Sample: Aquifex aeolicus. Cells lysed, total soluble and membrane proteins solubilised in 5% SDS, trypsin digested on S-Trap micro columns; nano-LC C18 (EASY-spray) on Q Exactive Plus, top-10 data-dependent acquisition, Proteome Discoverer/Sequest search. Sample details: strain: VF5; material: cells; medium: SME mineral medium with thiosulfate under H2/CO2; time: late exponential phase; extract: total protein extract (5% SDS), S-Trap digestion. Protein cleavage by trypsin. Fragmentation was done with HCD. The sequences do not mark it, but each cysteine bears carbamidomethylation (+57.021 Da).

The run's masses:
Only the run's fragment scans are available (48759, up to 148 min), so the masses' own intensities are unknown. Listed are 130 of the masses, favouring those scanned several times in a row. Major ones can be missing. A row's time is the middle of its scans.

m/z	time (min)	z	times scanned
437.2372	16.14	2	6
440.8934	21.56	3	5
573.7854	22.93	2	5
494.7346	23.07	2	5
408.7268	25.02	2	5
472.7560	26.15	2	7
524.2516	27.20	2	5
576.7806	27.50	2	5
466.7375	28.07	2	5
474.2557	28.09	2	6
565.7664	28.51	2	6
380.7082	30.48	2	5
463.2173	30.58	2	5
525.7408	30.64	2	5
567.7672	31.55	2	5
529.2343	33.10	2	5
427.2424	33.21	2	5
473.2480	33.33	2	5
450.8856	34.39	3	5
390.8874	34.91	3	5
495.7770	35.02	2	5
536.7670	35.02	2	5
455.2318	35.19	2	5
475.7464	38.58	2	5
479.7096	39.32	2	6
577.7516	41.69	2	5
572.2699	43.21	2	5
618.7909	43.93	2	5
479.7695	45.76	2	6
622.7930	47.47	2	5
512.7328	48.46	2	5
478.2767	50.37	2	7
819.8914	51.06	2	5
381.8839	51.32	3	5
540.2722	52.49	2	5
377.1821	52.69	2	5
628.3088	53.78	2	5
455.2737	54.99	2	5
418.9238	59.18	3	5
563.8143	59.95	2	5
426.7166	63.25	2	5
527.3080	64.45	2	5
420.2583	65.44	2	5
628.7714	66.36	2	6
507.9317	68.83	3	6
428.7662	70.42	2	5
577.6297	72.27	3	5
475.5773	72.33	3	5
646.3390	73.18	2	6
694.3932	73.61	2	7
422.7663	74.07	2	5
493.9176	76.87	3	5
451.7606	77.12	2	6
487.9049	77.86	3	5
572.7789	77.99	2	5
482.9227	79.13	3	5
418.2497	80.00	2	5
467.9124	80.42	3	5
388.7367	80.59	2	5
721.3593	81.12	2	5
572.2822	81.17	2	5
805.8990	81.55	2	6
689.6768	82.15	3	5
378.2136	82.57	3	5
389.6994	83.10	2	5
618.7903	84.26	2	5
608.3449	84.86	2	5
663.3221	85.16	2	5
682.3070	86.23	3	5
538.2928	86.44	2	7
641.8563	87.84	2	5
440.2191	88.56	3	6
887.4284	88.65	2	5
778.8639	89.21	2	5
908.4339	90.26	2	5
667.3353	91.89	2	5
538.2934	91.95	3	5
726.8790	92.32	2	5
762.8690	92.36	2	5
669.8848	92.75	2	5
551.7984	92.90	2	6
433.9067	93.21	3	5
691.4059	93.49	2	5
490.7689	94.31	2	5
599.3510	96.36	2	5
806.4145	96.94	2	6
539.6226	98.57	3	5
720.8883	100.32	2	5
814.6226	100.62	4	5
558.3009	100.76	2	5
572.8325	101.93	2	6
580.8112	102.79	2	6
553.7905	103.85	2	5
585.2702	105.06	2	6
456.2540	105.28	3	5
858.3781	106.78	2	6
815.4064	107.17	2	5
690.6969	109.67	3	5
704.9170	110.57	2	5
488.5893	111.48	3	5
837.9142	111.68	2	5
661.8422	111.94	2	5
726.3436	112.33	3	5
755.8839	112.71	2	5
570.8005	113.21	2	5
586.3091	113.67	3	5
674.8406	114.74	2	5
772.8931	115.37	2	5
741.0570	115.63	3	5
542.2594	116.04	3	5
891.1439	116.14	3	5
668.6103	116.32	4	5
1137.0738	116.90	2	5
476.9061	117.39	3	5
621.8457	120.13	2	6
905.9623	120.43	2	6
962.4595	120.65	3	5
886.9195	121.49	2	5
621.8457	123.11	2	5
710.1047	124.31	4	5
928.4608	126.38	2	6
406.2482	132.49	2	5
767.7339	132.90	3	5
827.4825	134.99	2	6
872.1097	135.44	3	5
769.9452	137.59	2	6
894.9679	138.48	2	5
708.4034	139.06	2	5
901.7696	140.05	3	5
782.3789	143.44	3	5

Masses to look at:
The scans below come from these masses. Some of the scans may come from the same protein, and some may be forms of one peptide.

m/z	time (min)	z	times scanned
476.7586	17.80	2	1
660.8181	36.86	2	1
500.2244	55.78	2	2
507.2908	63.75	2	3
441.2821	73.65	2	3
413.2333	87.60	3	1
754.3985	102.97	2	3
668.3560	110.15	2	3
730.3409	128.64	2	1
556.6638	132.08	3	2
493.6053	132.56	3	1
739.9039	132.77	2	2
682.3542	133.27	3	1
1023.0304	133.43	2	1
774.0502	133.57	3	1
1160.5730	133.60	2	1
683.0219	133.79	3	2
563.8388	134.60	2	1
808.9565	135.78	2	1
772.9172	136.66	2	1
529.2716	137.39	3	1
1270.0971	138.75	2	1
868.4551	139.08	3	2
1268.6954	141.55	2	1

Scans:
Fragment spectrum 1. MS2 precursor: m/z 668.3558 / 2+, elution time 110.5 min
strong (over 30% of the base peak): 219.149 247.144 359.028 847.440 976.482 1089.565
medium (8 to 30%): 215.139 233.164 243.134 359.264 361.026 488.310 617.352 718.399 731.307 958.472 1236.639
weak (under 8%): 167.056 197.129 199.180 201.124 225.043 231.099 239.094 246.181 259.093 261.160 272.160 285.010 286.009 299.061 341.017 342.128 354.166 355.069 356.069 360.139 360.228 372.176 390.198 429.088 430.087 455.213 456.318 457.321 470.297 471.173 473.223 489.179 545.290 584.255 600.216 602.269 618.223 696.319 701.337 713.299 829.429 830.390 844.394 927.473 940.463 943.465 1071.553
Fragment annotation:
- 215.14: internal IE-CO
- 219.15: a(2)
- 231.10: internal ET
- 233.16: internal FI-CO
- 243.13: internal IE
- 246.18: y(2)
- 247.14: b(2)
- 259.09: internal EE
- 261.16: internal FI
- 342.13: internal EET-H2O
- 354.17: internal IEE-H2O
- 359.26: y(3)
- 360.14: internal EET
- 360.23: b(3)
- 372.18: internal IEE
- 470.30: y(4)-H2O
- 473.22: internal IEET
- 488.31: y(4)
- 489.18: internal EETE
- 545.29: y(9)++
- 617.35: y(5)
- 718.40: y(6)
- 829.43: y(7)-H2O
- 830.39: b(7)-H2O
- 847.44: y(7)
- 958.47: y(8)-H2O
- 976.48: y(8)
- 1071.55: y(9)-H2O
- 1089.57: y(9)
- 1236.64: y(10)
Candidate sequences: {"VFIEETEELVK": "99%"}
Source protein: Type 2 topoisomerase subunit A (gyrA, O67108)

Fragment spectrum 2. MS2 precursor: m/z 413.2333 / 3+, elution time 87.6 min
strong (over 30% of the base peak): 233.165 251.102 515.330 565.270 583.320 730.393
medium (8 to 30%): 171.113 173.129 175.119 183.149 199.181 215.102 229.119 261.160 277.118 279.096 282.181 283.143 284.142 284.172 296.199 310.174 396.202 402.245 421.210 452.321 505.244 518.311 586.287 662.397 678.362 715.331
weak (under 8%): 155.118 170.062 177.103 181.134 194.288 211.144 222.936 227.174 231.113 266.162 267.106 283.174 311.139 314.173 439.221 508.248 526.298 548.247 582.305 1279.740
Fragment annotation:
- 310.17: y(2)
- 421.21: y(3)-H2O
- 439.22: y(3)
- 452.32: b(4)
- 586.29: y(4)
- 715.33: y(5)
Candidate sequences: {"KIPLAEFEYK": "90%"}
Source protein: Type 2 topoisomerase subunit A (gyrA, O67108)

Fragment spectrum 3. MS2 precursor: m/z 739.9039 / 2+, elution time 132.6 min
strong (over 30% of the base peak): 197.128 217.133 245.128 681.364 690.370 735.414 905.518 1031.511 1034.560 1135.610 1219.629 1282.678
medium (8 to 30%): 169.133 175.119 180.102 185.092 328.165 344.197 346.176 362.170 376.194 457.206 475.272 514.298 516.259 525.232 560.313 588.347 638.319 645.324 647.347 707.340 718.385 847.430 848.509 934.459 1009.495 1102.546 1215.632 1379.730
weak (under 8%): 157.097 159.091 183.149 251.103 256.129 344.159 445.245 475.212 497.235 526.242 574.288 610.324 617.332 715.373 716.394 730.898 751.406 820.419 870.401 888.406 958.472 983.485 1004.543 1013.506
Fragment annotation:
- 169.13: a(2)
- 175.12: y(1)
- 197.13: b(2)
- 217.13: internal PF-CO
- 245.13: internal PF
- 328.17: internal PFT-H2O
- 344.20: b(3)
- 346.18: internal PFT
- 376.19: y(3)
- 445.25: b(4)
- 574.29: b(5)
- 588.35: y(5)
- 645.32: internal PFTEGL
- 681.36: y(12)-H2O++
- 690.37: y(12)++
- 718.39: y(6)-NH3
- 730.90: precursor-H2O++
- 735.41: y(6)
- 905.52: y(8)
- 1004.54: b(9)
- 1034.56: y(9)
- 1135.61: y(10)
- 1282.68: y(11)
- 1379.73: y(12)
Candidate sequences: {"VPFTEGLFLVSNR": "99%"}
Source protein: Type 2 topoisomerase subunit A (gyrA, O67108)
Probably co-isolated: SPAYFTILPEMHHNEVMGWSNPELR/4 at m/z 739.60, with b(2) 185.09, b(3) 256.13, y(4) 514.30, y(6) 715.37, y(8) 958.47

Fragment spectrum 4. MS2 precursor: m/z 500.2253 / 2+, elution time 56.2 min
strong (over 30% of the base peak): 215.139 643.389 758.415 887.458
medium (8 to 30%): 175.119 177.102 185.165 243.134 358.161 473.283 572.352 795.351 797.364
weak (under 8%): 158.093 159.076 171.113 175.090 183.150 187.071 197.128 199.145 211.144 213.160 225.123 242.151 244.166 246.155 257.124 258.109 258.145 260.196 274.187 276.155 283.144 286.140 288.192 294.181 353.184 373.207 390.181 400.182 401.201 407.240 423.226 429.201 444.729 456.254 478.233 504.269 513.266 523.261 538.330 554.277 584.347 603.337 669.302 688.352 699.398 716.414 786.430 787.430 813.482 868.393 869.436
Fragment annotation:
- 158.09: y(1)-NH3
- 175.09: a(2)
- 175.12: y(1)
- 390.18: y(3)-NH3
- 554.28: y(4)
- 669.30: y(5)
- 797.36: y(6)
- 868.39: y(7)
Candidate sequences: {"MAQDFTMR": "90%"}
Source protein: Type 2 topoisomerase subunit A (gyrA, O67108)
Probably co-isolated: LEDAVNIAR/2 at m/z 500.77, with b(2) 243.13, y(2) 246.16, b(3) 358.16, b(4) 429.20, y(4) 473.28, y(5) 572.35, y(6) 643.39, y(7) 758.42, y(8) 887.46

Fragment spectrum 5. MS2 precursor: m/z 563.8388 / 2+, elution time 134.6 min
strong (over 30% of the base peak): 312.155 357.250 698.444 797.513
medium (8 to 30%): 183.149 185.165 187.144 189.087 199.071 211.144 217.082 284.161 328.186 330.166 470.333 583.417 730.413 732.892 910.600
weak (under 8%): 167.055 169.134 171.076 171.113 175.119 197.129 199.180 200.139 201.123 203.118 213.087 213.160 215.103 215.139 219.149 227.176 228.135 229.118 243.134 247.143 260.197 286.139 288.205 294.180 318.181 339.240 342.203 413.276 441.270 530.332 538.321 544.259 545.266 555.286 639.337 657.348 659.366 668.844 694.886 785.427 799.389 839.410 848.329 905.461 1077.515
Fragment annotation:
- 183.15: internal IP-CO
- 185.17: internal LV-CO
- 187.14: internal TL-CO
- 189.09: a(2)
- 197.13: internal TL-H2O
- 199.07: b(2)-H2O
- 199.18: internal LI-CO
- 201.12: internal DL-CO
- 211.14: internal IP
- 213.16: internal LV
- 215.10: internal VD
- 215.14: internal TL
- 217.08: b(2)
- 227.18: internal LI
- 229.12: internal DL
- 260.20: y(2)
- 312.16: b(3)-H2O
- 328.19: internal LVD
- 330.17: b(3)
- 339.24: y(3)-H2O
- 342.20: internal DLI
- 357.25: y(3)
- 441.27: internal LVDL
- 470.33: y(4)
- 544.26: b(5)
- 583.42: y(5)
- 639.34: b(6)-H2O
- 657.35: b(6)
- 698.44: y(6)
- 797.51: y(7)
- 910.60: y(8)
Candidate sequences: {"DTLVDLIPIK": "99%"}
Source protein: Type 2 topoisomerase subunit A (gyrA, O67108)

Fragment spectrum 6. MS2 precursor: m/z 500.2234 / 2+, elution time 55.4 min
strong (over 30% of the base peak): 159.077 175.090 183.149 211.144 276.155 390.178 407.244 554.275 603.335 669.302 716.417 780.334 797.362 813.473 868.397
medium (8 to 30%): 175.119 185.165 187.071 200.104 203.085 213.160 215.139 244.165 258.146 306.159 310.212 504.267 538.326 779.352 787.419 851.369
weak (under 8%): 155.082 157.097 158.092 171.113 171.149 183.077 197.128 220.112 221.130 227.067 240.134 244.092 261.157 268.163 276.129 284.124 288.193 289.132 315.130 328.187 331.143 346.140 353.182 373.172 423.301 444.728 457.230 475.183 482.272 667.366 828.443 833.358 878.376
Same precursor as scan 4. Recurring here: scan 4's y(1), y(4), y(5), y(6) and y(7).
Fragment annotation:
- 158.09: y(1)-NH3
- 175.09: a(2)
- 175.12: y(1)
- 200.10: internal AQ
- 203.09: b(2)
- 244.09: internal QD
- 289.13: y(2)-NH3
- 306.16: y(2)
- 315.13: internal AQD
- 331.14: b(3)
- 390.18: y(3)-NH3
- 554.28: y(4)
- 669.30: y(5)
- 779.35: y(6)-H2O
- 780.33: y(6)-NH3
- 797.36: y(6)
- 851.37: y(7)-NH3
- 868.40: y(7)
Candidate sequences: {"MAQDFTMR": "99%"}
Source protein: Type 2 topoisomerase subunit A (gyrA, O67108)
Probably co-isolated: GEPIVLDEK/2 at m/z 500.27, with b(2) 187.07, y(2) 276.16, b(3) 284.12, y(4) 504.27, y(5) 603.34, y(6) 716.42, y(7) 813.47

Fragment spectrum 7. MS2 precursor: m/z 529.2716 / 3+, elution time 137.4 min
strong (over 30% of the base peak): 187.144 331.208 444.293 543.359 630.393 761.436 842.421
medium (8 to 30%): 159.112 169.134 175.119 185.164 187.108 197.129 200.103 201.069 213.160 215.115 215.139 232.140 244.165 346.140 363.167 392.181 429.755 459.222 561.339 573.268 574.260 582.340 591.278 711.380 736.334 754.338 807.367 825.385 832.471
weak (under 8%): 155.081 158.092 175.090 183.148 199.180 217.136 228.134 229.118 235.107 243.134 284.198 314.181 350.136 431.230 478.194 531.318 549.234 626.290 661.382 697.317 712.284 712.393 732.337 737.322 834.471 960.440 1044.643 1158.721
Fragment annotation:
- 158.09: y(1)-NH3
- 159.11: internal SV-CO
- 175.12: y(1)
- 185.16: internal VI-CO
- 187.11: internal SV
- 200.10: b(2)
- 213.16: internal VI
- 215.12: y(2)-NH3
- 229.12: internal ID
- 232.14: y(2)
- 235.11: internal AY
- 314.18: y(3)-NH3
- 331.21: y(3)
- 346.14: b(3)-NH3
- 350.14: internal DYA
- 363.17: b(3)
- 392.18: internal YID
- 431.23: internal MSVI
- 444.29: y(4)
- 459.22: b(4)-NH3
- 543.36: y(5)
- 573.27: b(5)-H2O
- 591.28: b(5)
- 630.39: y(6)
- 736.33: b(6)-H2O
- 737.32: b(6)-NH3
- 754.34: b(6)
- 761.44: y(7)
- 807.37: b(7)-H2O
- 825.39: b(7)
- 832.47: y(8)
Candidate sequences: {"QAYIDYAMSVIVGR": "99%"}
Source protein: Type 2 topoisomerase subunit A (gyrA, O67108)

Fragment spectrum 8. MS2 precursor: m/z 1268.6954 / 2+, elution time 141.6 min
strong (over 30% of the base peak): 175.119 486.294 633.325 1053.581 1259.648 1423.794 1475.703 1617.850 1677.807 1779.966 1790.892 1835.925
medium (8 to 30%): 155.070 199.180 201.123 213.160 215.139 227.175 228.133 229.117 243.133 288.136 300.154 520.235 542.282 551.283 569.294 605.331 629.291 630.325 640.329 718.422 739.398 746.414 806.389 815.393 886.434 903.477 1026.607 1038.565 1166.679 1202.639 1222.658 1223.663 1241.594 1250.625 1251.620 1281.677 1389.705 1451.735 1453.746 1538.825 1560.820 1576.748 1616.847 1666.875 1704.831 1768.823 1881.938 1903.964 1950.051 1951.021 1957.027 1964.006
Fragment annotation:
- 486.29: y(4)
- 569.29: b(6)-H2O
- 640.33: b(7)-H2O
- 739.40: b(8)-H2O
- 1053.58: y(9)
- 1166.68: y(10)
- 1423.79: y(13)
- 1538.83: y(14)
- 1666.88: y(15)
- 1779.97: y(16)
- 1950.05: y(18)
Candidate sequences: {"EGSITVAVLQDGSIIPVEELPLEK": "90%"}
Source protein: Type 2 topoisomerase subunit A (gyrA, O67108)

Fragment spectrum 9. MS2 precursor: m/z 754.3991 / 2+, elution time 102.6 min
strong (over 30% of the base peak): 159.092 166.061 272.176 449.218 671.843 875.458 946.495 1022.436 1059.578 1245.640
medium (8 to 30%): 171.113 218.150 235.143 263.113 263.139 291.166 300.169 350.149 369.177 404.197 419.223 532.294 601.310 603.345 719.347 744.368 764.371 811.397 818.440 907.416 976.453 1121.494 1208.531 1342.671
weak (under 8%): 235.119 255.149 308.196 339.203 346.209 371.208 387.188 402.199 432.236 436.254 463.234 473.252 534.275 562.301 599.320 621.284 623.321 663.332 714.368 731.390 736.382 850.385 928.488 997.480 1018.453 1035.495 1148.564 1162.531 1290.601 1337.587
Fragment annotation:
- 159.09: Imm-W
- 235.14: a(2)
- 263.14: b(2)
- 272.18: internal WI-CO
- 291.17: y(3)
- 300.17: internal WI
- 350.15: internal YW
- 371.21: internal WIA
- 402.20: y(4)-NH3
- 419.22: y(4)
- 449.22: b(3)
- 463.23: internal YWI
- 562.30: b(4)
- 603.35: y(6)
- 818.44: y(8)
- 875.46: y(9)
- 928.49: y(10)-H2O
- 946.50: y(10)
- 1059.58: y(11)
Candidate sequences: {"VYWIAGSQALQGSK": "99%"}
Source protein: Type 2 topoisomerase subunit A (gyrA, O67108)

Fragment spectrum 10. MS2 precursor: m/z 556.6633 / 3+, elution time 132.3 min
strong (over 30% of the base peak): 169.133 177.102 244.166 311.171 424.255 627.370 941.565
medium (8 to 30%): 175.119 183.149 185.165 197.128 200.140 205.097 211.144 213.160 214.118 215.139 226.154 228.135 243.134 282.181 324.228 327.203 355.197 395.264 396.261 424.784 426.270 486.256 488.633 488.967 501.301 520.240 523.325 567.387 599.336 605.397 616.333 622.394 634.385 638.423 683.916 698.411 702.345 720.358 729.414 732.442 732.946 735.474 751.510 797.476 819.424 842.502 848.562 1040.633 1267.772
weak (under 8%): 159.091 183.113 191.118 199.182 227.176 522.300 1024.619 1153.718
Fragment annotation:
- 177.10: a(2)
- 205.10: b(2)
- 226.15: y(2)-H2O
- 244.17: y(2)
- 311.17: internal PVN
- 327.20: internal VNL
- 355.20: y(3)-H2O
- 424.26: internal PVNL
- 426.27: internal VNLV
- 486.26: internal IDKE
- 488.63: y(13)+++
- 488.97: y(13)+++ isotope
- 501.30: y(4)
- 523.33: internal PVNLV
- 616.33: y(5)
- 622.39: internal PVNLVV
- 634.39: y(11)++
- 683.92: y(12)++
- 729.41: y(6)
- 732.44: y(13)++
- 732.95: y(13)++ isotope
- 797.48: y(14)-NH3++
- 842.50: y(7)
- 941.57: y(8)
- 1040.63: y(9)
- 1153.72: y(10)
- 1267.77: y(11)
Candidate sequences: {"GFPVNLVVLIDKEPK": "99%"}
Source protein: Type 2 topoisomerase subunit A (gyrA, O67108)

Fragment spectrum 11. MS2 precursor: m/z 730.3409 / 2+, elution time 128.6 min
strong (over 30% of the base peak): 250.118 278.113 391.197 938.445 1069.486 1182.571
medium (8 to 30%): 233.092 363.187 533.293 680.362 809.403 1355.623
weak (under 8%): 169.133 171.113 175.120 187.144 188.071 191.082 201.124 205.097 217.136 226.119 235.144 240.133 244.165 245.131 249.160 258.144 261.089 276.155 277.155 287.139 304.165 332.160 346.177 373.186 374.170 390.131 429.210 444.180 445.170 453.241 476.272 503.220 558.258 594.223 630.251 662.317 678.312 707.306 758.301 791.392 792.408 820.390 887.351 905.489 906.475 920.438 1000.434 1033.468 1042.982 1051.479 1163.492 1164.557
Fragment annotation:
- 171.11: internal GL
- 201.12: internal LS
- 205.10: internal FG
- 217.14: internal LM-CO
- 245.13: internal LM
- 249.16: internal YL-CO
- 250.12: a(2)
- 258.14: y(2)-H2O
- 261.09: b(2)-NH3
- 276.16: y(2)
- 277.16: internal YL
- 278.11: b(2)
- 363.19: y(3)
- 373.19: b(3)-H2O
- 374.17: b(3)-NH3
- 390.13: internal MEE
- 391.20: b(3)
- 476.27: y(4)
- 503.22: internal LMEE
- 533.29: y(5)
- 680.36: y(6)
- 791.39: y(7)-H2O
- 809.40: y(7)
- 920.44: y(8)-H2O
- 938.45: y(8)
- 1051.48: y(9)-H2O
- 1069.49: y(9)
- 1164.56: y(10)-H2O
- 1182.57: y(10)
Candidate sequences: {"NYLMEEFGLSEK": "99%"}
Source protein: Type 2 topoisomerase subunit A (gyrA, O67108)

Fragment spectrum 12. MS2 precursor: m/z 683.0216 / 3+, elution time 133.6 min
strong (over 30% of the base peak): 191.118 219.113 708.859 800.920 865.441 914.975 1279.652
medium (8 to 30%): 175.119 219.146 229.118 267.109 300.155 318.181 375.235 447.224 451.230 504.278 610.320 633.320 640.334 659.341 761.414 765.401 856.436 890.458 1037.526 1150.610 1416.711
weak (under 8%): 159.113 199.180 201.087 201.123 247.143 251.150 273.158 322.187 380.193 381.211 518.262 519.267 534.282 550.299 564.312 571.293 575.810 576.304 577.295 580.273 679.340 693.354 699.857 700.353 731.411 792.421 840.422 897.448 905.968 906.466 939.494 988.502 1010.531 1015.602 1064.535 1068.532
Fragment annotation:
- 199.18: a(2)
- 564.31: y(10)-H2O++
- 731.41: y(6)
Candidate sequences: {"ILYSMYEMGLLPDKPFK via the M+2 peak": "55%"}
Source protein: Type 2 topoisomerase subunit A (gyrA, O67108), if the peptide is right

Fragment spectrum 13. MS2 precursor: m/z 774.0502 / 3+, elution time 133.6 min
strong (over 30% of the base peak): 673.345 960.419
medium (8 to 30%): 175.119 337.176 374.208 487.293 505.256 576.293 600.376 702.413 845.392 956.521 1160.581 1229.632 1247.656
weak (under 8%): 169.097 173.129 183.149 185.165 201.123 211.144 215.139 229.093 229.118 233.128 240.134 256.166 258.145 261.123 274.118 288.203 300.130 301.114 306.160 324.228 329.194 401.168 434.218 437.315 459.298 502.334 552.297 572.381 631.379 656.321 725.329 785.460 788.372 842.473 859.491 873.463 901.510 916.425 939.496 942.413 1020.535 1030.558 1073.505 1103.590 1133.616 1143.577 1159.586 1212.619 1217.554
Fragment annotation:
- 169.10: internal PA
- 173.13: internal SI-CO
- 175.12: y(1)
- 183.15: internal PL-CO
- 201.12: internal SI
- 211.14: internal PL
- 229.12: internal ID
- 233.13: a(2)
- 240.13: internal PAA
- 258.15: internal GSI
- 261.12: b(2)
- 300.13: internal QGN
- 306.16: y(2)
- 324.23: internal PLI
- 337.18: y(6)++
- 374.21: b(3)
- 401.17: internal IDGD
- 434.22: y(3)
- 437.32: internal PLII
- 459.30: a(4)
- 487.29: b(4)
- 505.26: y(4)
- 572.38: a(5)
- 576.29: y(5)
- 600.38: b(5)
- 656.32: y(6)-NH3
- 673.35: y(6)
- 785.46: b(7)
- 788.37: y(7)
- 842.47: b(8)
- 845.39: y(8)
- 939.50: b(9)-NH3
- 942.41: y(9)-H2O
- 956.52: b(9)
- 960.42: y(9)
- 1073.51: y(10)
- 1103.59: b(10)
- 1143.58: b(11)-NH3
- 1160.58: precursor++
- 1217.55: y(12)
- 1229.63: b(12)-H2O
Candidate sequences: {"YPLIIGQGNFGSIDGDPAAQMR": "99%"}
Source protein: Type 2 topoisomerase subunit A (gyrA, O67108)

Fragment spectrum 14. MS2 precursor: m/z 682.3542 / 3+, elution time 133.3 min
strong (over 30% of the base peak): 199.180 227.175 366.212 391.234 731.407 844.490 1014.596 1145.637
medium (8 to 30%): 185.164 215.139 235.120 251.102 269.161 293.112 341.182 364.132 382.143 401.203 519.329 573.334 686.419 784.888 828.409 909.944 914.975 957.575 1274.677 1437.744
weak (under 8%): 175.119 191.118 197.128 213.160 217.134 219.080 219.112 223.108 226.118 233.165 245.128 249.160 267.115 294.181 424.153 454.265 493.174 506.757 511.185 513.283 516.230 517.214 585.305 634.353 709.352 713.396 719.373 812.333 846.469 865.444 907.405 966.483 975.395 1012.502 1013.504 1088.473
Fragment annotation:
- 199.18: a(2)
- 217.13: internal PF-CO
- 219.08: internal SM
- 223.11: internal YS-CO
- 227.18: b(2)
- 245.13: internal PF
- 251.10: internal YS
- 293.11: internal YE
- 294.18: y(2)
- 341.18: internal PDK
- 364.13: internal YSM-H2O
- 382.14: internal YSM
- 391.23: y(3)
- 424.15: internal MYE
- 454.27: internal LPDK
- 511.19: internal SMYE
- 519.33: y(4)
- 585.31: internal PDKPF
- 634.35: y(5)
- 713.40: y(6)-H2O
- 719.37: y(12)++
- 731.41: y(6)
- 784.89: y(13)++
- 828.41: y(14)++
- 844.49: y(7)
- 909.94: y(15)++
- 957.58: y(8)
- 966.48: y(16)++
- 1014.60: y(9)
- 1088.47: b(9)
- 1145.64: y(10)
- 1274.68: y(11)
- 1437.74: y(12)
Candidate sequences: {"ILYSMYEMGLLPDKPFK": "99%"}
Source protein: Type 2 topoisomerase subunit A (gyrA, O67108)

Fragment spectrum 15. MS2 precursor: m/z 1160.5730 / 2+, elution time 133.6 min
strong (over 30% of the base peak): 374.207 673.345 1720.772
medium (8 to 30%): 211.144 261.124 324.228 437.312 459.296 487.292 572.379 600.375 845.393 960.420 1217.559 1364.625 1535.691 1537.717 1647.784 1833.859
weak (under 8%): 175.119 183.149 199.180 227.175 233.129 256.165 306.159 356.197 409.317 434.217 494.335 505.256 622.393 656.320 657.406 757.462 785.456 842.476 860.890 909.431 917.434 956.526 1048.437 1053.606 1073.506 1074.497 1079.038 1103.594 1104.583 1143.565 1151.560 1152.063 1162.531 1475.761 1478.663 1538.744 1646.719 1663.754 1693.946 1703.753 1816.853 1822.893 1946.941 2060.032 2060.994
Same neutral mass as scan 13, in a different charge state and at about the same time. Recurring here: that scan's y(2), y(3), y(4), y(6), y(8), y(9), y(10) and y(12).
Fragment annotation:
- 175.12: y(1)
- 183.15: internal PL-CO
- 199.18: internal LI-CO
- 211.14: internal PL
- 227.18: internal LI
- 233.13: a(2)
- 261.12: b(2)
- 306.16: y(2)
- 324.23: internal PLI
- 356.20: b(3)-H2O
- 374.21: b(3)
- 434.22: y(3)
- 437.31: internal PLII
- 459.30: a(4)
- 487.29: b(4)
- 494.34: internal PLIIG
- 505.26: y(4)
- 572.38: a(5)
- 600.38: b(5)
- 622.39: internal PLIIGQ
- 656.32: y(6)-NH3
- 673.35: y(6)
- 757.46: a(7)
- 785.46: b(7)
- 842.48: b(8)
- 845.39: y(8)
- 860.89: y(17)++
- 917.43: y(18)++
- 956.53: b(9)
- 960.42: y(9)
- 1073.51: y(10)
- 1079.04: y(21)++
- 1103.59: b(10)
- 1151.56: precursor-H2O++
- 1152.06: precursor-NH3++
- 1217.56: y(12)
- 1364.63: y(13)
- 1475.76: b(14)
- 1478.66: y(14)
- 1535.69: y(15)
- 1646.72: y(16)-NH3
- 1663.75: y(16)
- 1703.75: y(17)-NH3
- 1720.77: y(17)
- 1833.86: y(18)
- 1946.94: y(19)
- 2060.03: y(20)
Candidate sequences: {"YPLIIGQGNFGSIDGDPAAQMR": "99%"}
Source protein: Type 2 topoisomerase subunit A (gyrA, O67108)

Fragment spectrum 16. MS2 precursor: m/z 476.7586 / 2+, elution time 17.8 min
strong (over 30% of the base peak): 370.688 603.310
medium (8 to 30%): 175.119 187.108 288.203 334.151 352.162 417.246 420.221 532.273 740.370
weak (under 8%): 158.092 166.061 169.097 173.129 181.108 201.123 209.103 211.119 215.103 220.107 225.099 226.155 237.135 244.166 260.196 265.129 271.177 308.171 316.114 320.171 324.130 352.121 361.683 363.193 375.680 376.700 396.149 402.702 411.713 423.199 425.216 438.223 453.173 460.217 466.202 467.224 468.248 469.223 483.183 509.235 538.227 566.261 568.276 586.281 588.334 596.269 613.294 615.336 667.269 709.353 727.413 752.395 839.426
Fragment annotation:
- 173.13: a(2)
- 201.12: b(2)
- 226.16: y(2)-H2O
- 244.17: y(2)
- 308.17: y(5)++
- 320.17: b(3)-H2O
- 376.70: y(6)++
- 420.22: y(7)++
- 467.22: b(4)
- 468.25: precursor-NH3++
- 568.28: a(5)
- 596.27: b(5)
- 615.34: y(5)
- 709.35: b(6)
- 752.40: y(6)
- 839.43: y(7)
Candidate sequences: {"ISHEEIPK": "90%"}
Source protein: Type 2 topoisomerase subunit A (gyrA, O67108)
Probably co-isolated: DVHADEIR/2 at m/z 477.74, with y(1) 175.12, b(2) 215.10, y(2) 288.20, b(3) 352.16, y(3) 417.25, b(4) 423.20, y(4) 532.27, b(5) 538.23, y(5) 603.31, b(6) 667.27, y(6) 740.37

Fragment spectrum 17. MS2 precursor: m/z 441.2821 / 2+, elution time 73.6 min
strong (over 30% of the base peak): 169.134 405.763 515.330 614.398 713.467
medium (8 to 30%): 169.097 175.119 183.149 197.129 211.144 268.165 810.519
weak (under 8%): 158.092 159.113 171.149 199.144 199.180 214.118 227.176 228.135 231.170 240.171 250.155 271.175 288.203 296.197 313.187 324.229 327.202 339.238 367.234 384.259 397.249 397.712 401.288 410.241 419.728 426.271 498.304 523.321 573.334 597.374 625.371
Fragment annotation:
- 158.09: y(1)-NH3
- 169.10: b(2)
- 169.13: internal PV-CO
- 171.15: internal VV-CO
- 175.12: y(1)
- 197.13: internal PV
- 199.14: internal VV
- 199.18: internal IL-CO
- 214.12: internal VN
- 227.18: internal IL
- 228.14: internal NI
- 240.17: a(3)
- 250.16: b(3)-H2O
- 268.17: b(3)
- 271.18: y(2)-NH3
- 288.20: y(2)
- 296.20: internal PVV
- 313.19: internal VVN
- 327.20: internal VNI
- 339.24: a(4)
- 367.23: b(4)
- 384.26: y(3)-NH3
- 397.25: y(7)-NH3++
- 401.29: y(3)
- 405.76: y(7)++
- 410.24: internal PVVN
- 426.27: internal VVNI
- 498.30: y(4)-NH3
- 515.33: y(4)
- 523.32: internal PVVNI
- 597.37: y(5)-NH3
- 614.40: y(5)
- 713.47: y(6)
- 810.52: y(7)
Candidate sequences: {"APVVNILR": "99%"}
Source protein: Type 2 topoisomerase subunit A (gyrA, O67108)

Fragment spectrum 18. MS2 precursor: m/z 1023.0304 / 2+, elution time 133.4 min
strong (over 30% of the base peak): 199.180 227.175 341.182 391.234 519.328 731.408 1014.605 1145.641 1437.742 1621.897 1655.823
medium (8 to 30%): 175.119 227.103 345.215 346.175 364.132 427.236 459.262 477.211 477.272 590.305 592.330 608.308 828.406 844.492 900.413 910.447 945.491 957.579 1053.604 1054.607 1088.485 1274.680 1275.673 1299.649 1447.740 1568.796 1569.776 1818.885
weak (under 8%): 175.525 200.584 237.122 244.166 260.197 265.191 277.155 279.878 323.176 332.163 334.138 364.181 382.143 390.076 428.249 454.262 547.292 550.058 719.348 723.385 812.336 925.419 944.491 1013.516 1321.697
The same neutral mass as scan 14, at another charge and at about the same time. The peaks in common include that scan's y(6), y(7), y(8), y(9), y(10), y(11), y(12) and y(14)++.
Fragment annotation:
- 199.18: a(2)
- 227.18: b(2)
- 277.16: y(2)-NH3
- 341.18: internal PDK
- 364.13: internal YSM-H2O
- 382.14: internal YSM
- 391.23: y(3)
- 459.26: b(4)-H2O
- 477.27: b(4)
- 519.33: y(4)
- 590.31: b(5)-H2O
- 608.31: b(5)
- 731.41: y(6)
- 828.41: y(14)++
- 844.49: y(7)
- 900.41: b(7)
- 957.58: y(8)
- 1014.61: y(9)
- 1088.49: b(9)
- 1145.64: y(10)
- 1274.68: y(11)
- 1275.67: y(11) isotope
- 1437.74: y(12)
- 1568.80: y(13)
- 1655.82: y(14)
- 1818.89: y(15)
Candidate sequences: {"ILYSMYEMGLLPDKPFK": "99%"}
Source protein: Type 2 topoisomerase subunit A (gyrA, O67108)

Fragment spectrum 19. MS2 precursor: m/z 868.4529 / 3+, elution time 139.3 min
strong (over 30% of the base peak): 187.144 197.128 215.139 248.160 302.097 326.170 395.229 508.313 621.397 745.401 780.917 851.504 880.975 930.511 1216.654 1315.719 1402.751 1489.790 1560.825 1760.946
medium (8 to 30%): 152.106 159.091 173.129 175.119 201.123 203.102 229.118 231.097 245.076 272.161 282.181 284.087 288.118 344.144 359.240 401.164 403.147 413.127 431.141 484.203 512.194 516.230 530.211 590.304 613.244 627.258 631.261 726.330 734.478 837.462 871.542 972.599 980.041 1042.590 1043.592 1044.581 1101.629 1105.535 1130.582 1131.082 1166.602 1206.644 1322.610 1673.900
Fragment annotation:
- 173.13: internal SI-CO
- 187.14: a(2)
- 197.13: b(2)-H2O
- 201.12: internal SI
- 203.10: internal TE-CO
- 215.14: b(2)
- 229.12: internal EV
- 231.10: internal TE
- 245.08: internal DE
- 248.16: y(2)
- 272.16: internal SIA
- 284.09: internal EGD-H2O
- 288.12: internal TEG
- 302.10: internal EGD
- 326.17: b(3)-H2O
- 344.14: internal DEV
- 395.23: y(3)
- 401.16: internal GDEV
- 403.15: internal TEGD
- 431.14: internal EGDE
- 508.31: y(4)
- 516.23: b(5)
- 621.40: y(5)
- 627.26: b(6)-H2O
- 726.33: b(7)-H2O
- 734.48: y(6)
- 745.40: y(13)++
- 780.92: y(14)++
- 837.46: y(15)++
- 871.54: y(7)
- 880.98: y(16)++
- 930.51: y(17)++
- 972.60: y(8)
- 980.04: y(18)++
- 1101.63: y(9)
- 1130.58: y(21)++
- 1131.08: y(21)++ isotope
- 1216.65: y(10)
- 1315.72: y(11)
- 1402.75: y(12)
- 1489.79: y(13)
- 1560.83: y(14)
- 1673.90: y(15)
- 1760.95: y(16)
Candidate sequences: {"LTEGDEVVSIASSVDETHILLFTK": "99%"}
Source protein: Type 2 topoisomerase subunit A (gyrA, O67108)

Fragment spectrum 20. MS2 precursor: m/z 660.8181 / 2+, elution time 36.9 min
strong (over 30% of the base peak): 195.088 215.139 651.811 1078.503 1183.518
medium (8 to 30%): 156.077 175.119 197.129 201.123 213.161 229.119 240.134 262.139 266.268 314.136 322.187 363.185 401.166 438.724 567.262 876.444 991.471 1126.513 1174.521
Fragment annotation:
- 201.12: internal IS
- 215.14: a(2)
- 229.12: internal DI
- 262.14: y(2)
- 363.19: y(3)
- 438.72: y(7)++
- 651.81: precursor-H2O++
- 876.44: y(7)
- 991.47: y(8)
- 1078.50: y(9)
- 1174.52: b(10)
Candidate sequences: {"EISDIRDETDK": "99%"}
Source protein: Type 2 topoisomerase subunit A (gyrA, O67108)

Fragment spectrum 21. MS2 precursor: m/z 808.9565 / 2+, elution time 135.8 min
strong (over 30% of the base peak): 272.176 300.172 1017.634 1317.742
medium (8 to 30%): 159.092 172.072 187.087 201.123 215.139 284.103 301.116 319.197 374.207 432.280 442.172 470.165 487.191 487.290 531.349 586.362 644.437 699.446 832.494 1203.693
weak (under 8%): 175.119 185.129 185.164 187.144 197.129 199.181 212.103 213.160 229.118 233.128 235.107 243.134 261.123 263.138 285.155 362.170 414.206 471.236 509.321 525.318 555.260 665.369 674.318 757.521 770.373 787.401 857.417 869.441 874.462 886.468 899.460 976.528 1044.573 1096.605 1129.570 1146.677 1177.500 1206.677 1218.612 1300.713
Fragment annotation:
- 159.09: Imm-W
- 172.07: internal NG
- 185.16: internal LV-CO
- 201.12: y(2)-NH3
- 213.16: internal LV
- 233.13: internal PY-CO
- 261.12: internal PY
- 272.18: a(2)
- 300.17: b(2)
- 301.12: internal NGE
- 319.20: y(3)
- 374.21: internal PYL
- 414.21: b(3)
- 432.28: y(4)
- 471.24: b(4)
- 487.19: internal WNGE
- 487.29: internal PYLL
- 509.32: y(9)++
- 531.35: y(5)
- 586.36: internal PYLLV
- 644.44: y(6)
- 699.45: internal PYLLVI
- 757.52: y(7)
- 1017.63: y(9)
- 1146.68: y(10)
- 1203.69: y(11)
- 1300.71: y(12)-NH3
- 1317.74: y(12)
Candidate sequences: {"IWNGEPYLLVITAK": "99%"}
Source protein: Type 2 topoisomerase subunit A (gyrA, O67108)
Probably co-isolated: ITVDHVYAFTAITYPNVYVLK/3 at m/z 809.77, with b(2) 215.14, y(7) 832.49, b(8) 899.46, y(9) 1096.61, b(11) 1218.61

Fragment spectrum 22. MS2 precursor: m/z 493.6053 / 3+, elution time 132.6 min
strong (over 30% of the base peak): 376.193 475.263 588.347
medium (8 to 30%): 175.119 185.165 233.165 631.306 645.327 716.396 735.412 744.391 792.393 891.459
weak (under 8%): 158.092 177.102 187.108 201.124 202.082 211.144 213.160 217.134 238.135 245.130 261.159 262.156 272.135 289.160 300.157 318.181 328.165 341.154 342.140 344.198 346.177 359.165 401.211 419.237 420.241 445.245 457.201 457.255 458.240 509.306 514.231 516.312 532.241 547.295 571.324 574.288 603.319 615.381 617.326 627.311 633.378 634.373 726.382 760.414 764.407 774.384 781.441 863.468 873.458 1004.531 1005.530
The same neutral mass as scan 3, at another charge and at about the same time. The peaks in common include scan 3's b(3), b(4), b(5), b(9), y(1), y(3), y(5) and y(6).
Fragment annotation:
- 158.09: y(1)-NH3
- 175.12: y(1)
- 185.17: internal LV-CO
- 187.11: internal VS
- 202.08: internal SN
- 213.16: internal LV
- 217.13: internal PF-CO
- 233.17: internal LF-CO
- 238.14: y(4)++
- 245.13: internal PF
- 261.16: internal LF
- 272.14: y(2)-NH3
- 289.16: y(2)
- 300.16: internal EGL
- 318.18: internal GLF
- 328.17: internal PFT-H2O
- 344.20: b(3)
- 346.18: internal PFT
- 359.17: y(3)-NH3
- 376.19: y(3)
- 445.25: b(4)
- 457.26: y(4)-H2O
- 458.24: y(4)-NH3
- 475.26: y(4)
- 532.24: internal PFTEG
- 571.32: y(5)-NH3
- 574.29: b(5)
- 588.35: y(5)
- 631.31: b(6)
- 645.33: internal PFTEGL
- 716.40: a(7)
- 726.38: b(7)-H2O
- 735.41: y(6)
- 744.39: b(7)
- 863.47: a(8)
- 873.46: b(8)-H2O
- 891.46: b(8)
- 1004.53: b(9)
- 1005.53: b(9) isotope
Candidate sequences: {"VPFTEGLFLVSNR": "99%"}
Source protein: Type 2 topoisomerase subunit A (gyrA, O67108)

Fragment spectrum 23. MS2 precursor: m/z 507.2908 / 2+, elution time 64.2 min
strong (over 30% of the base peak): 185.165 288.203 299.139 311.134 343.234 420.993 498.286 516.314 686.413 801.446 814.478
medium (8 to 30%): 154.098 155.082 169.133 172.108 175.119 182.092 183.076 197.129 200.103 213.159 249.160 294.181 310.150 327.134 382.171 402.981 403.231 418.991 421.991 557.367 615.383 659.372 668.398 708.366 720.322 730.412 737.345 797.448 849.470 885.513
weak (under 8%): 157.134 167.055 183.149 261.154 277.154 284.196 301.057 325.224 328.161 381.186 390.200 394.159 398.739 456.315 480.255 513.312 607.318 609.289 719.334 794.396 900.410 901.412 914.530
Fragment annotation:
- 172.11: a(2)
- 175.12: y(1)
- 182.09: b(2)-H2O
- 183.08: b(2)-NH3
- 185.17: internal VL-CO
- 200.10: b(2)
- 213.16: internal VL
- 284.20: internal AVL
- 288.20: y(2)
- 310.15: b(3)-H2O
- 311.13: b(3)-NH3
- 328.16: b(3)
- 381.19: b(4)-H2O
- 382.17: b(4)-NH3
- 398.74: y(7)-H2O++
- 403.23: y(3)
- 480.26: b(5)-H2O
- 498.29: precursor-H2O++
- 516.31: y(4)
- 615.38: y(5)
- 686.41: y(6)
- 708.37: b(7)-H2O
- 797.45: y(7)-NH3
- 814.48: y(7)
- 885.51: y(8)
Candidate sequences: {"QAQAVLDLR": "99%"}
Source protein: Type 2 topoisomerase subunit A (gyrA, O67108)
Probably co-isolated: YYETIPVK/2 at m/z 506.77, with b(2) 327.13, y(3) 343.23, y(4) 456.32, y(5) 557.37, y(7) 849.47

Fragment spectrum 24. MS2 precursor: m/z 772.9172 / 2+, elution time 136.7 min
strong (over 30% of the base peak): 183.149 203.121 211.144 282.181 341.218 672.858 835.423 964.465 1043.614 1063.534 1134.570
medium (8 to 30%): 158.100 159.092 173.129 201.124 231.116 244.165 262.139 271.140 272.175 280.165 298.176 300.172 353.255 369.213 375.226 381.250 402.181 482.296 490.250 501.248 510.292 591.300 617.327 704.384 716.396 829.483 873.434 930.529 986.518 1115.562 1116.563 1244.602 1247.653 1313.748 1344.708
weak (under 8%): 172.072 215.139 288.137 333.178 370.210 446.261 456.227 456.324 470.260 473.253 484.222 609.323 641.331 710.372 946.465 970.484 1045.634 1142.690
Fragment annotation:
- 173.13: a(2)
- 183.15: internal PL-CO
- 201.12: b(2)
- 211.14: internal PL
- 215.14: internal LT
- 262.14: y(2)
- 280.17: b(3)-H2O
- 282.18: internal PLA
- 298.18: b(3)
- 369.21: internal SPLA
- 375.23: y(3)
- 381.25: internal PLAV
- 482.30: b(5)
- 490.25: y(4)
- 510.29: internal PLAVE
- 591.30: y(5)
- 641.33: internal PLAVEM
- 672.86: y(12)++
- 704.38: y(6)
- 835.42: y(7)
- 964.47: y(8)
- 1063.53: y(9)
- 1116.56: y(10)-H2O
- 1134.57: y(10)
- 1247.65: y(11)
- 1344.71: y(12)
Candidate sequences: {"LSPLAVEMLTDIDK": "99%"}
Source protein: Type 2 topoisomerase subunit A (gyrA, O67108)
Probably co-isolated: MVGNVLTIVFEPPK/2 at m/z 772.43, with b(2) 231.12, y(2) 244.17, b(3) 288.14, y(3) 341.22, b(4) 402.18, y(4) 470.26, b(5) 501.25, y(5) 617.33, y(6) 716.40, y(7) 829.48, y(8) 930.53, y(9) 1043.61, y(10) 1142.69, y(12) 1313.75

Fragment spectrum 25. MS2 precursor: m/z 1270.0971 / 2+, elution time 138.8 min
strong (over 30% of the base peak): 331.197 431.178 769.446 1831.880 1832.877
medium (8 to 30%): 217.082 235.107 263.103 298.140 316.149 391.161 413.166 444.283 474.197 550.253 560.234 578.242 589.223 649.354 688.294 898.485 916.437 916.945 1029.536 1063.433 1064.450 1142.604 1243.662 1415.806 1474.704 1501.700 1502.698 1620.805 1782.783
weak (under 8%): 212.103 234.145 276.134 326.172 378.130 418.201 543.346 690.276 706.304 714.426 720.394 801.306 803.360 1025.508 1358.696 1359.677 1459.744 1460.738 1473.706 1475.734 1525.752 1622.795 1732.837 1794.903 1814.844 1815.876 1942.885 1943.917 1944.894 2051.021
Fragment annotation:
- 212.10: internal PN
- 217.08: b(2)
- 234.15: y(2)
- 235.11: internal DF-CO
- 263.10: internal DF
- 276.13: internal FQ
- 298.14: b(3)-H2O
- 316.15: b(3)
- 326.17: internal PEV
- 331.20: y(3)
- 378.13: internal FDD
- 391.16: internal DFQ
- 413.17: b(4)-H2O
- 431.18: b(4)
- 444.28: y(4)
- 474.20: internal PNFD
- 543.35: y(5)
- 550.25: a(5)
- 560.23: b(5)-H2O
- 578.24: b(5)
- 589.22: internal PNFDD
- 688.29: b(6)-H2O
- 690.28: internal PNFDDT
- 706.30: b(6)
- 769.45: y(7)
- 803.36: b(7)
- 898.49: y(8)
- 916.44: y(16)++
- 916.95: y(16)++ isotope
- 1029.54: y(9)
- 1064.45: b(9)
- 1142.60: y(10)
- 1243.66: y(11)
- 1358.70: y(12)
- 1473.71: y(13)
- 1474.70: y(13) isotope
- 1620.81: y(14)
- 1814.84: y(16)-NH3
- 1831.88: y(16)
- 1832.88: y(16) isotope
- 1942.89: y(17)-NH3
Candidate sequences: {"DTVDFQPNFDDTLMEPEVLPSK via the M+2 peak": "99%"}
Source protein: Type 2 topoisomerase subunit A (gyrA, O67108)

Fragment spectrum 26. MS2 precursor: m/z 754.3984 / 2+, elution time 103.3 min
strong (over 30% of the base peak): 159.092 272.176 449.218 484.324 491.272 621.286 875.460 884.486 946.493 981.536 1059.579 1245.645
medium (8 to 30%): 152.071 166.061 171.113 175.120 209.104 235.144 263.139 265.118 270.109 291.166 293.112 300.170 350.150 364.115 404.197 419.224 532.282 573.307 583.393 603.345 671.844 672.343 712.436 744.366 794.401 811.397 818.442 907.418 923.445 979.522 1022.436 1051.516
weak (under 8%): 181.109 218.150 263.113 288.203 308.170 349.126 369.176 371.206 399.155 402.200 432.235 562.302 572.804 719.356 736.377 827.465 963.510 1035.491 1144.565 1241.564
Same precursor as scan 9. The peaks in common include that scan's b(4), y(3), y(4), y(6), y(8), y(9), y(10) and y(11).
Fragment annotation:
- 159.09: Imm-W
- 235.14: a(2)
- 263.14: b(2)
- 272.18: internal WI-CO
- 291.17: y(3)
- 300.17: internal WI
- 350.15: internal YW
- 371.21: internal WIA
- 402.20: y(4)-NH3
- 419.22: y(4)
- 449.22: b(3)
- 562.30: b(4)
- 603.35: y(6)
- 672.34: b(6)-H2O
- 818.44: y(8)
- 875.46: y(9)
- 946.49: y(10)
- 1059.58: y(11)
Candidate sequences: {"VYWIAGSQALQGSK": "99%"}
Source protein: Type 2 topoisomerase subunit A (gyrA, O67108)

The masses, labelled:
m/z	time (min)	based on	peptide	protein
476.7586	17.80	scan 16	ISHEEIPK	gyrA
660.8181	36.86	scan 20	EISDIRDETDK	gyrA
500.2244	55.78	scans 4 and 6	MAQDFTMR	gyrA
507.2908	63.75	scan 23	QAQAVLDLR	gyrA
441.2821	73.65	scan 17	APVVNILR	gyrA
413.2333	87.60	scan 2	KIPLAEFEYK	gyrA
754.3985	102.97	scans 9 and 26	VYWIAGSQALQGSK	gyrA
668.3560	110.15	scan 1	VFIEETEELVK	gyrA
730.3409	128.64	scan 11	NYLMEEFGLSEK	gyrA
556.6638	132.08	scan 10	GFPVNLVVLIDKEPK	gyrA
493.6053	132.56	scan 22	VPFTEGLFLVSNR	gyrA
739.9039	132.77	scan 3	VPFTEGLFLVSNR	gyrA
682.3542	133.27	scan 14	ILYSMYEMGLLPDKPFK	gyrA
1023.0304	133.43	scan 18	ILYSMYEMGLLPDKPFK	gyrA
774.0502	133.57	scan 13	YPLIIGQGNFGSIDGDPAAQMR	gyrA
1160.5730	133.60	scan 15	YPLIIGQGNFGSIDGDPAAQMR	gyrA
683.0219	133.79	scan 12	ILYSMYEMGLLPDKPFK via the M+2 peak (uncertain)	gyrA, if the peptide is right
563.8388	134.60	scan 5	DTLVDLIPIK	gyrA
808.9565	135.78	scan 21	IWNGEPYLLVITAK	gyrA
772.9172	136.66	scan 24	LSPLAVEMLTDIDK	gyrA
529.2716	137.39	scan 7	QAYIDYAMSVIVGR	gyrA
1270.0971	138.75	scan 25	DTVDFQPNFDDTLMEPEVLPSK via the M+2 peak	gyrA
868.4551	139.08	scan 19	LTEGDEVVSIASSVDETHILLFTK	gyrA
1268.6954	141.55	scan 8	EGSITVAVLQDGSIIPVEELPLEK	gyrA

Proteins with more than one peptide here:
- Scans 1, 2, 3, 4, 5, 6, 7, 8, 9, 10, 11, 13, 14, 15, 16, 17, 18, 19, 20, 21, 22, 23, 24, 25 and 26: 20 peptides of Type 2 topoisomerase subunit A (gyrA, O67108). These scans cover residues 18-31, 47-63, 91-120, 126-161, 286-296, 327-341, 406-426, 465-475, 493-537, 540-553, 587-596, 605-628, 666-679, 685-692 and 707-716 of its 769 residues. Scan 12 may belong here too.